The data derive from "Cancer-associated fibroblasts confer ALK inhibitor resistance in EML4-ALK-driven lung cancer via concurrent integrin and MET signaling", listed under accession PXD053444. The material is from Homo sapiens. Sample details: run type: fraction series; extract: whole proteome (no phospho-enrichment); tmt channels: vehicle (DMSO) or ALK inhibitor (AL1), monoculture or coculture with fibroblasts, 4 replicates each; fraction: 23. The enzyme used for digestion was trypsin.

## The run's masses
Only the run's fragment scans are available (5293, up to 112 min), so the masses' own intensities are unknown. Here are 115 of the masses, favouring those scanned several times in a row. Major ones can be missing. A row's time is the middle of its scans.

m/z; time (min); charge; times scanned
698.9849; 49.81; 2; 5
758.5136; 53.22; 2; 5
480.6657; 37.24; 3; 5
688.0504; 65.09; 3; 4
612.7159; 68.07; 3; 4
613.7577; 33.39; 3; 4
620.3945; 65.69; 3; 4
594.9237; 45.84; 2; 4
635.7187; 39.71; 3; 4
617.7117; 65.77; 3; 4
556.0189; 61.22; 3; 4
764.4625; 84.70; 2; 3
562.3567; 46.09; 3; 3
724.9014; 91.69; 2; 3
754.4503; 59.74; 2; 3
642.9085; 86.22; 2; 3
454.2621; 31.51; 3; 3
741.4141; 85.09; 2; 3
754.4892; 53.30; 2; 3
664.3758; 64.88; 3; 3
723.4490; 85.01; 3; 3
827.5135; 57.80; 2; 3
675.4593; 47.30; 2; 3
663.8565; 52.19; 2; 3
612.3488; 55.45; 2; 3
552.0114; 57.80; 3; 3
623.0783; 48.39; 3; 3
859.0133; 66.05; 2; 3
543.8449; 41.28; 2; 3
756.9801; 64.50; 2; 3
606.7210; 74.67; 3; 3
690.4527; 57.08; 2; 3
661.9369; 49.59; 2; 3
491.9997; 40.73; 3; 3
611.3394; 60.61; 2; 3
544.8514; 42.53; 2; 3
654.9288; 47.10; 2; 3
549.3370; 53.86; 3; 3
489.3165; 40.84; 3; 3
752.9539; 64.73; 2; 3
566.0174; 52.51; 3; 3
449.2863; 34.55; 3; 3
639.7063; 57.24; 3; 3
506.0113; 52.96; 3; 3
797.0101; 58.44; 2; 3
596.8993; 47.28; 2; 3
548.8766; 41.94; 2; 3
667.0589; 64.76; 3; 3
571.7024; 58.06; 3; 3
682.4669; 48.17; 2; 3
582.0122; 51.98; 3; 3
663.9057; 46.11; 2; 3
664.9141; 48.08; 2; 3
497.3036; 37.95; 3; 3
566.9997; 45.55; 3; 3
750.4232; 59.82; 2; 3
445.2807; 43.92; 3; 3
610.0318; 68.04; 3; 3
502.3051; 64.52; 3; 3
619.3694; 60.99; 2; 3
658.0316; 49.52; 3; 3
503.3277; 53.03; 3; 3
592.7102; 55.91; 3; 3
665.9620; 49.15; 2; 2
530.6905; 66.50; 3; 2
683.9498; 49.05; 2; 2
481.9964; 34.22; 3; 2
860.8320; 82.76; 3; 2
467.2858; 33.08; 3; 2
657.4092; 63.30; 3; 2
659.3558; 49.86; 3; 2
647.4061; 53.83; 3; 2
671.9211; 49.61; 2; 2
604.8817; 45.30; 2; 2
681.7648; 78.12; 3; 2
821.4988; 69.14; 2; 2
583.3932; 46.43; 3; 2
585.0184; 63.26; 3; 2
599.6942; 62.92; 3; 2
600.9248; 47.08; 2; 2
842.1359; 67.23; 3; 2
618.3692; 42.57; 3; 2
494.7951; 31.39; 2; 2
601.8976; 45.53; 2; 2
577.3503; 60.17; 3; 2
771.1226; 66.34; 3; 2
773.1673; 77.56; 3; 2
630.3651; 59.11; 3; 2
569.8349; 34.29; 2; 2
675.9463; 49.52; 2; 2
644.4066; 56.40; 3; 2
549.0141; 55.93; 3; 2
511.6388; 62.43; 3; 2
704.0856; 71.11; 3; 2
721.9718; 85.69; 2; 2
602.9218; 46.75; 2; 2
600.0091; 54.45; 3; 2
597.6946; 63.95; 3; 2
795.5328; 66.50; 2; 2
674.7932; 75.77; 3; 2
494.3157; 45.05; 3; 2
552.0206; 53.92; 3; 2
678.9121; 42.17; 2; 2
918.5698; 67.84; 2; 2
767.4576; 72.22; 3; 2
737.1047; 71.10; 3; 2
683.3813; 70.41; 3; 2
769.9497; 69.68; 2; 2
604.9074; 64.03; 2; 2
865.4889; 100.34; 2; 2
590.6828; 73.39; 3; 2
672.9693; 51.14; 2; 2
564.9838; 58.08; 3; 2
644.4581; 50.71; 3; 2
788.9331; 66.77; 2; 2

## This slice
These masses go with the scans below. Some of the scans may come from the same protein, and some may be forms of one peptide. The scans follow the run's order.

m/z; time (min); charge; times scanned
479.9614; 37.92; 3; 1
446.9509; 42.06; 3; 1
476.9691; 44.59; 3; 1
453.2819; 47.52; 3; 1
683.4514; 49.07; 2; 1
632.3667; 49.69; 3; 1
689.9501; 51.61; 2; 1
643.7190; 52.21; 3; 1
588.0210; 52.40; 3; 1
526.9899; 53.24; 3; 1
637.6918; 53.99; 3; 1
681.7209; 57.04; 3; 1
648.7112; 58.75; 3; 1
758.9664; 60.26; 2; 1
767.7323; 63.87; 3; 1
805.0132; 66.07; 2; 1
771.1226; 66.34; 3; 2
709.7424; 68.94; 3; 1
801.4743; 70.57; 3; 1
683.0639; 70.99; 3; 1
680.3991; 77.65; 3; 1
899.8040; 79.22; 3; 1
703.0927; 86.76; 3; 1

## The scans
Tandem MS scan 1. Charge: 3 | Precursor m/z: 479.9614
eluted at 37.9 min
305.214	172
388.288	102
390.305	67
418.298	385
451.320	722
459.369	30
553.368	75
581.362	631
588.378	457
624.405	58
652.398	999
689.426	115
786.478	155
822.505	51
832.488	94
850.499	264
Fragment ions: 305.214: tag ion | 390.305: a1 | 418.298: b1 | 451.320: y1 | 553.368: a2 | 581.362: b2 | 588.378: y2 | 624.405: a3 | 652.398: b3 | 689.426: y3 | 786.478: y4 | 822.505: a5 | 832.488: b5-H2O | 850.499: b5
Peptide: [TMTpro]-LYAPTHK[TMTpro], 0.99
From: Golgi integral membrane protein 4 (GOLIM4, O00461)

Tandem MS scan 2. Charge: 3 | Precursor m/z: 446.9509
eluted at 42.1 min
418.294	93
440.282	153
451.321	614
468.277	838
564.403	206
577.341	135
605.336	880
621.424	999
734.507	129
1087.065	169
Fragment ions: 451.321: y1 | 577.341: a3 | 605.336: b3 | 621.424: y3 | 734.507: y4
Peptide: [TMTpro]-GWGLVAK[TMTpro], 0.90
From: Histone-lysine N-methyltransferase NSD2 (NSD2, O96028)

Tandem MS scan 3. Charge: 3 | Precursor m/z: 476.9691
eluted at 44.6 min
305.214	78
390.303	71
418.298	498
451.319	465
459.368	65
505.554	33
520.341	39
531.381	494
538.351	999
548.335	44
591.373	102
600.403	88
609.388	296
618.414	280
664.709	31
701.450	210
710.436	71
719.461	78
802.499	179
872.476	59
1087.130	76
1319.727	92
Fragment ions: 305.214: tag ion | 390.303: a1 | 418.298: b1 | 451.319: y1 | 520.341: y2-H2O | 531.381: b2 | 538.351: y2 | 591.373: y3-H2O | 600.403: b3-H2O | 609.388: y3 | 618.414: b3 | 701.450: b4-H2O | 710.436: y4 | 719.461: b4 | 802.499: b5-H2O
Peptide: [TMTpro]-IISTTASK[TMTpro], 0.99
From: Vesicle-associated membrane protein-associated protein B/C (VAPB, O95292)

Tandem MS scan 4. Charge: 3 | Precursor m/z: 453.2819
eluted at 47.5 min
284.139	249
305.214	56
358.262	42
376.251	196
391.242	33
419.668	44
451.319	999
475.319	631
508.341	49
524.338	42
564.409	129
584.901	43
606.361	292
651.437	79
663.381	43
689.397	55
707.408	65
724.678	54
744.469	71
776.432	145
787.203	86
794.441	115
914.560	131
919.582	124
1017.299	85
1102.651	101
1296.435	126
Fragment ions: 305.214: tag ion | 376.251: b1 | 451.319: y1 | 475.319: b2 | 564.409: y2 | 606.361: b3 | 651.437: y3 | 689.397: b4-H2O | 707.408: b4 | 776.432: b5-H2O | 794.441: b5
Peptide: [TMTpro]-AVMTSIK[TMTpro], 0.99
From: Isoleucine--tRNA ligase, cytoplasmic (IARS1, P41252)

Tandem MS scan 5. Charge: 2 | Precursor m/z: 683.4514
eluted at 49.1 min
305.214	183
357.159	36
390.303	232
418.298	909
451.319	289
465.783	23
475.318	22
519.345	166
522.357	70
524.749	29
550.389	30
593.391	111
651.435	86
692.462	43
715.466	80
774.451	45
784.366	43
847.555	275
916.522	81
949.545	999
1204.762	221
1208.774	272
Fragment ions: 305.214: tag ion | 390.303: a1 | 418.298: b1 | 451.319: y1 | 519.345: b2 | 550.389: y2 | 651.435: y3 | 715.466: b4 | 847.555: y5
Peptide: [TMTpro]-ITPVTVK[TMTpro], 0.80; else something else, 0.20
From: Nucleolar and coiled-body phosphoprotein 1 (NOLC1, Q14978), if the peptide is right

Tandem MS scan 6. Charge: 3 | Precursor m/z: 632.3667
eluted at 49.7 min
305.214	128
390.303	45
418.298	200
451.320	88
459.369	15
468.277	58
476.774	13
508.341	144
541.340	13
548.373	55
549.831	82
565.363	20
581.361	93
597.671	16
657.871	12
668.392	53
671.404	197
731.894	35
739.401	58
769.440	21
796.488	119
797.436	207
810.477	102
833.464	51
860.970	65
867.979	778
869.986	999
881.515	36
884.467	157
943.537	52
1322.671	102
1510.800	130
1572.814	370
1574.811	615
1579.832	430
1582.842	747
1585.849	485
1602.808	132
Fragment ions: 305.214: tag ion | 390.303: a1 | 418.298: b1 | 451.320: y1 | 508.341: y2 | 549.831: y7(2+) | 581.361: b2 | 657.871: y9(2+) | 668.392: b3 | 671.404: y3 | 739.401: y10(2+) | 769.440: a4 | 797.436: b4 | 810.477: y4-NH3 | 881.515: y5-NH3 | 884.467: b5
Peptide: [TMTpro]-LYSESLARYGK[TMTpro], 0.99
From: Rab GDP dissociation inhibitor beta (GDI2, P50395) (or a close relative)

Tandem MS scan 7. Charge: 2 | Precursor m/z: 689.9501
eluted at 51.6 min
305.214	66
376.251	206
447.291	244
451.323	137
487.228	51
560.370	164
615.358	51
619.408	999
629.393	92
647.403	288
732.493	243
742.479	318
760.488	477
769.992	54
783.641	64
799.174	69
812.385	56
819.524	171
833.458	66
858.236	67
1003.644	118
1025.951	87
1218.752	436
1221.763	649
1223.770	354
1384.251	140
Fragment ions: 305.214: tag ion | 376.251: b1 | 447.291: b2 | 451.323: y1 | 560.370: b3 | 619.408: y3 | 629.393: b4-H2O | 647.403: b4 | 732.493: y4 | 742.479: b5-H2O | 760.488: b5 | 819.524: y5 | 1003.644: y7
Peptide: [TMTpro]-AALSLPAK[TMTpro], 0.99
From: Nucleolar and coiled-body phosphoprotein 1 (NOLC1, Q14978)

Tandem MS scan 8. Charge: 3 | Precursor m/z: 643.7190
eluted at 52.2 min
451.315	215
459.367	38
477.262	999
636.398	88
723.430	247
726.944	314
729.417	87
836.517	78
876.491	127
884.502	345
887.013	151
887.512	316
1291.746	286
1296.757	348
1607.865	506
Fragment ions: 451.315: y1 | 477.262: b2 | 636.398: y3 | 723.430: y4 | 726.944: y10(2+) | 729.417: b4-NH3 | 836.517: y5 | 876.491: b5-NH3
Peptide: [TMTpro]-GDLRFVTISGQK[TMTpro], 0.90
From: Microtubule-actin cross-linking factor 1, isoforms 1/2/3/4/5 (MACF1, Q9UPN3)

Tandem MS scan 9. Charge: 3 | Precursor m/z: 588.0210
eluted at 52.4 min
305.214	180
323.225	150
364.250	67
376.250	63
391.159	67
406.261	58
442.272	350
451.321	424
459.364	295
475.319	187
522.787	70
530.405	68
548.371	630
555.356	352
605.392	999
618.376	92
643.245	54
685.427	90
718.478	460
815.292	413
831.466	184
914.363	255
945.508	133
Fragment ions: 305.214: tag ion | 391.159: internal-FEN | 442.272: b1 | 451.321: y1 | 522.787: b6(2+) | 548.371: y2 | 555.356: b2 | 605.392: y3 | 718.478: y4 | 831.466: b4 | 945.508: b5
Peptide: [TMTpro]-HIFENVIGPK[TMTpro], 0.99
From: Multidrug resistance-associated protein 1 (ABCC1, P33527)

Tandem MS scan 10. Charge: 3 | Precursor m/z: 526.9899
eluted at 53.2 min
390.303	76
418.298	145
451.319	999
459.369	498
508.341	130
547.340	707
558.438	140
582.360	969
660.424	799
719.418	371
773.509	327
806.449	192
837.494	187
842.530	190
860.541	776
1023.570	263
Fragment ions: 390.303: a1 | 418.298: b1 | 451.319: y1 | 547.340: b2 | 582.360: y2 | 660.424: b3 | 719.418: y3 | 773.509: b4 | 806.449: y4 | 842.530: b5-H2O | 860.541: b5
Peptide: [TMTpro]-IEIISHMK[TMTpro], 0.99
From: Microtubule-actin cross-linking factor 1, isoforms 1/2/3/4/5 (MACF1, Q9UPN3)

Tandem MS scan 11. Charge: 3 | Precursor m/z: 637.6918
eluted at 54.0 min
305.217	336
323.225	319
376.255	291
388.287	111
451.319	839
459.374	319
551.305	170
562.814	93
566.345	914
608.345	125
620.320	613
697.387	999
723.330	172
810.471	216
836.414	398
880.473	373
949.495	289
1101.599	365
Fragment ions: 305.217: tag ion | 451.319: y1 | 551.305: b7(2+) | 566.345: y2 | 697.387: y3 | 810.471: y4 | 1101.599: b7
Peptide: [TMTpro]-RFSAATYLMDK[TMTpro], 0.90
From: Rab3 GTPase-activating protein non-catalytic subunit (RAB3GAP2, Q9H2M9)

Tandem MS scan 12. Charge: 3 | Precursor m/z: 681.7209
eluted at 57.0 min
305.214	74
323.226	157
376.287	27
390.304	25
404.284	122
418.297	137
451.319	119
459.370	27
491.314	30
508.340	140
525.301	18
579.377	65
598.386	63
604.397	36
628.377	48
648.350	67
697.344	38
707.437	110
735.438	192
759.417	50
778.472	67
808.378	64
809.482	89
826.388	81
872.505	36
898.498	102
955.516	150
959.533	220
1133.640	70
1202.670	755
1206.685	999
Fragment ions: 305.214: tag ion | 390.304: a1 | 418.297: b1 | 451.319: y1 | 491.314: y2-NH3 | 508.340: y2 | 579.377: y3 | 707.437: y5 | 735.438: b4 | 778.472: y6 | 898.498: b5 | 955.516: b6
Peptide: [TMTpro]-LPYGYGPGGVAGAAGK[TMTpro], 0.99
From: Elastin (ELN, P15502)

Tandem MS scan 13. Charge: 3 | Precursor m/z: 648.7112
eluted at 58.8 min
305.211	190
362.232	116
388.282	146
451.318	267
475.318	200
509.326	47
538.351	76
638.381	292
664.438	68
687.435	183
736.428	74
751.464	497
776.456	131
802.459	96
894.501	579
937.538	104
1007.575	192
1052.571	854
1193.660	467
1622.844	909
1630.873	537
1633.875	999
Fragment ions: 305.211: tag ion | 362.232: b1 | 451.318: y1 | 475.318: b2 | 638.381: b3 | 664.438: y3 | 751.464: b4 | 776.456: y4-NH3 | 937.538: b5 | 1007.575: y6 | 1052.571: b6 | 1193.660: y7
Peptide: [TMTpro]-GIYLWDVEGRK[TMTpro], 0.99
From: Ornithine aminotransferase, mitochondrial (OAT, P04181)

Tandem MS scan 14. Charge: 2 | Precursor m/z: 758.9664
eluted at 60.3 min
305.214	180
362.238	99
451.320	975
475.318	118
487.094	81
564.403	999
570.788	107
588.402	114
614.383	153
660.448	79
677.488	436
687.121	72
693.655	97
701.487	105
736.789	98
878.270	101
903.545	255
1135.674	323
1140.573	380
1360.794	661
Fragment ions: 305.214: tag ion | 362.238: b1 | 451.320: y1 | 475.318: b2 | 588.402: b3 | 614.383: y2 | 701.487: b4 | 903.545: b6
Peptide: [TMTpro]-GLLLSDYK[TMTpro], 0.99
From: Probable arginine--tRNA ligase, mitochondrial (RARS2, Q5T160)

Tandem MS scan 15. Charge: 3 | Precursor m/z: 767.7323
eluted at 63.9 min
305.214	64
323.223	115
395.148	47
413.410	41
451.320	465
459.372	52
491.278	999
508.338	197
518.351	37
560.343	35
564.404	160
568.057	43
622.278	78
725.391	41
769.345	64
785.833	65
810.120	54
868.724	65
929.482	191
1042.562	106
Fragment ions: 305.214: tag ion | 395.148: internal-PHC[Carbamidomethyl] | 451.320: y1 | 491.278: b2 | 508.338: y2 | 560.343: a3 | 622.278: internal-PHC[Carbamidomethyl]LN | 725.391: b4 | 769.345: internal-PHC[Carbamidomethyl]LNF | 929.482: y5 | 1042.562: y6
Peptide: [TMTpro]-ADPHC[Carbamidomethyl]LNFLC[Carbamidomethyl]NFGK[TMTpro], 0.90
From: Integrin alpha-4 (ITGA4, P13612)

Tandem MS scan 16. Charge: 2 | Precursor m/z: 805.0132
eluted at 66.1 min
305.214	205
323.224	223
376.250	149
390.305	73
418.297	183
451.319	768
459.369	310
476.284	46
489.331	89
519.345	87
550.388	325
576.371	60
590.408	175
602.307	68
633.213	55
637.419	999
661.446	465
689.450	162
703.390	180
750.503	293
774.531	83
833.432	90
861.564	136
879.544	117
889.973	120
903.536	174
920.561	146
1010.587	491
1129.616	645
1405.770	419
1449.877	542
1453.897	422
Fragment ions: 305.214: tag ion | 390.305: a1 | 418.297: b1 | 451.319: y1 | 519.345: b2 | 550.388: y2 | 576.371: b3 | 689.450: b4 | 903.536: y5-NH3
Peptide: [TMTpro]-LTGILQEVK[TMTpro], 0.99
From: Kinesin-like protein KIF1C (KIF1C, O43896)

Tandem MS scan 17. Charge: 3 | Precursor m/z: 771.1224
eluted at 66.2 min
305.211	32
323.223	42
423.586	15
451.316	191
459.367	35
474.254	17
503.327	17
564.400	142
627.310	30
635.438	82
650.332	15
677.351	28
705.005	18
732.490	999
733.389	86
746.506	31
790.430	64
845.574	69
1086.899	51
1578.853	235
Fragment ions: -
Peptide: no confident match

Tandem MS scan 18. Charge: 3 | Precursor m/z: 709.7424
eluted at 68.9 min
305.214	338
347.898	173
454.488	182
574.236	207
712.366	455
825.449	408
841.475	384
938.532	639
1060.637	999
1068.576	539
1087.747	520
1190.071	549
Fragment ions: 305.214: tag ion | 712.366: b3 | 825.449: b4 | 938.532: b5 | 1060.637: y6
Peptide: [TMTpro]-FMELLEPLNERK[TMTpro], 0.90
From: Spectrin beta chain, non-erythrocytic 1 (SPTBN1, Q01082)

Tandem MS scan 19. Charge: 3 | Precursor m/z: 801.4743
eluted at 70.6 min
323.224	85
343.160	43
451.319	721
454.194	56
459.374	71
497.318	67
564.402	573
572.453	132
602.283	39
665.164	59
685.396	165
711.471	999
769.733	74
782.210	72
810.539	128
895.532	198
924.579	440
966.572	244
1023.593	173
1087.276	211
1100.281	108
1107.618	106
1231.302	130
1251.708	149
Fragment ions: 343.160: internal-LDN | 451.319: y1 | 497.318: b4 | 564.402: y2 | 685.396: b6 | 711.471: y3 | 810.539: y4 | 895.532: b8 | 924.579: y5 | 966.572: b9 | 1023.593: b10 | 1251.708: b12
Peptide: INRLSTPIAGLDNINVFLK[TMTpro], 0.99
From: LIM domain only protein 7 (LMO7, Q8WWI1)

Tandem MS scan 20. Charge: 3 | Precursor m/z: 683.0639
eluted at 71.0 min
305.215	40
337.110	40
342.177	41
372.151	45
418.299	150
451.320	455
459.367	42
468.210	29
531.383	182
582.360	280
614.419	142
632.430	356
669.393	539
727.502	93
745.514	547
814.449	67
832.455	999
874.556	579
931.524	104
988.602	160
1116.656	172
Fragment ions: 305.215: tag ion | 342.177: internal-NQV | 372.151: internal-ENQ | 418.299: b1 | 451.320: y1 | 531.383: b2 | 582.360: y2 | 614.419: b3-H2O | 632.430: b3 | 669.393: y3 | 727.502: b4-H2O | 745.514: b4 | 814.449: y4-H2O | 832.455: y4 | 874.556: b5 | 931.524: y5 | 988.602: b6 | 1116.656: b7
Peptide: [TMTpro]-ILTLENQVYSMK[TMTpro], 0.99
From: Golgin subfamily A member 4 (GOLGA4, Q13439)

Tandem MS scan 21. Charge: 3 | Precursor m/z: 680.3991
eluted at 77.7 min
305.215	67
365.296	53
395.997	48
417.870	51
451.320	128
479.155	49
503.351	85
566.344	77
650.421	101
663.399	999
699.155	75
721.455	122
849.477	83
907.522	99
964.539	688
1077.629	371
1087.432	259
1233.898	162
Fragment ions: 305.215: tag ion | 451.320: y1 | 503.351: b2 | 566.344: y2 | 650.421: b3 | 663.399: y3 | 721.455: b4 | 849.477: y4 | 907.522: b6 | 964.539: b7 | 1077.629: b8
Peptide: [TMTpro]-VVFAADGILWPDK[TMTpro], 0.99
From: Procollagen-lysine,2-oxoglutarate 5-dioxygenase 2 (PLOD2, O00469)

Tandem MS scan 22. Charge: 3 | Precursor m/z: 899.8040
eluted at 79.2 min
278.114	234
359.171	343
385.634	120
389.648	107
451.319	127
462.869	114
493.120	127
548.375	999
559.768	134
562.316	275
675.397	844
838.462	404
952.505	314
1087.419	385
Fragment ions: 278.114: internal-YN | 359.171: internal-PNF | 451.319: y1 | 548.375: y2 | 562.316: b3 | 675.397: b4 | 838.462: b5 | 952.505: b6
Peptide: [TMTpro]-ADAIYNMIGYPNFIM[Oxidation]DPK[TMTpro], 0.60; else [TMTpro]-ADAIYNM[Oxidation]IGYPNFIMDPK[TMTpro], 0.25
Too few site-determining ions to place the modification firmly.
From: Endothelin-converting enzyme 1 (ECE1, P42892)

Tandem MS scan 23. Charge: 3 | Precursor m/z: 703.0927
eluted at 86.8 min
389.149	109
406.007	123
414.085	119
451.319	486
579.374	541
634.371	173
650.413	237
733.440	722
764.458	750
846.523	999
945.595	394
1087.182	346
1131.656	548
Fragment ions: 451.319: y1 | 579.374: y2 | 634.371: b3 | 650.413: y3 | 733.440: b4 | 764.458: y4 | 846.523: b5 | 945.595: b6 | 1131.656: b8
Peptide: [TMTpro]-SLEVLVADLVNAQK[TMTpro], 0.99
From: E3 ubiquitin-protein ligase XIAP (XIAP, P98170)

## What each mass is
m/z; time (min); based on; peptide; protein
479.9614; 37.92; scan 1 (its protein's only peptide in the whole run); [TMTpro]-LYAPTHK[TMTpro]; GOLIM4 (rests on one peptide)
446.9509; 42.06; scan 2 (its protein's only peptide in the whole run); [TMTpro]-GWGLVAK[TMTpro]; NSD2 (rests on one peptide)
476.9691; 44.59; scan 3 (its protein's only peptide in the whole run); [TMTpro]-IISTTASK[TMTpro]; VAPB (rests on one peptide)
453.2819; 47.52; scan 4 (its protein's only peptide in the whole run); [TMTpro]-AVMTSIK[TMTpro]; IARS1 (rests on one peptide)
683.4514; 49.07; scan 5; [TMTpro]-ITPVTVK[TMTpro] (uncertain); NOLC1, if the peptide is right
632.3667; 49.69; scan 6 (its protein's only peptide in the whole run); [TMTpro]-LYSESLARYGK[TMTpro]; GDI2 (or a close relative) (rests on one peptide)
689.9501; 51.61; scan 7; [TMTpro]-AALSLPAK[TMTpro]; NOLC1
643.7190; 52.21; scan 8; [TMTpro]-GDLRFVTISGQK[TMTpro]; MACF1
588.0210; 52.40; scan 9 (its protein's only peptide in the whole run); [TMTpro]-HIFENVIGPK[TMTpro]; ABCC1 (rests on one peptide)
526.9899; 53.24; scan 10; [TMTpro]-IEIISHMK[TMTpro]; MACF1
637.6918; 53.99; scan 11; [TMTpro]-RFSAATYLMDK[TMTpro]; RAB3GAP2
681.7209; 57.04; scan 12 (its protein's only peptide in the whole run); [TMTpro]-LPYGYGPGGVAGAAGK[TMTpro]; ELN (rests on one peptide)
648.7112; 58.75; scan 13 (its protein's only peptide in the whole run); [TMTpro]-GIYLWDVEGRK[TMTpro]; OAT (rests on one peptide)
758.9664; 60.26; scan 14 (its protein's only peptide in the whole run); [TMTpro]-GLLLSDYK[TMTpro]; RARS2 (rests on one peptide)
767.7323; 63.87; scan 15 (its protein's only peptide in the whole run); [TMTpro]-ADPHC[Carbamidomethyl]LNFLC[Carbamidomethyl]NFGK[TMTpro]; ITGA4 (rests on one peptide)
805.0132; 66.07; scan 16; [TMTpro]-LTGILQEVK[TMTpro]; KIF1C
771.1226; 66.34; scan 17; no label; -
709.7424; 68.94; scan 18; [TMTpro]-FMELLEPLNERK[TMTpro]; SPTBN1
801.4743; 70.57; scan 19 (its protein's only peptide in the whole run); INRLSTPIAGLDNINVFLK[TMTpro]; LMO7 (rests on one peptide)
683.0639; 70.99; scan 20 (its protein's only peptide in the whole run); [TMTpro]-ILTLENQVYSMK[TMTpro]; GOLGA4 (rests on one peptide)
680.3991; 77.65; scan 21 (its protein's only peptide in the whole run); [TMTpro]-VVFAADGILWPDK[TMTpro]; PLOD2 (rests on one peptide)
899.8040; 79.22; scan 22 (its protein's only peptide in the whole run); [TMTpro]-ADAIYNMIGYPNFIM[Oxidation]DPK[TMTpro] (site uncertain); ECE1 (rests on one peptide)
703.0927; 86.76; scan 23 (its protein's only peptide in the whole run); [TMTpro]-SLEVLVADLVNAQK[TMTpro]; XIAP (rests on one peptide)

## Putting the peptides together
- Scans 8 and 10: 2 peptides of Microtubule-actin cross-linking factor 1, isoforms 1/2/3/4/5 (MACF1, Q9UPN3). These scans cover residues 2922-2929 and 3937-3948 of its 7388 residues.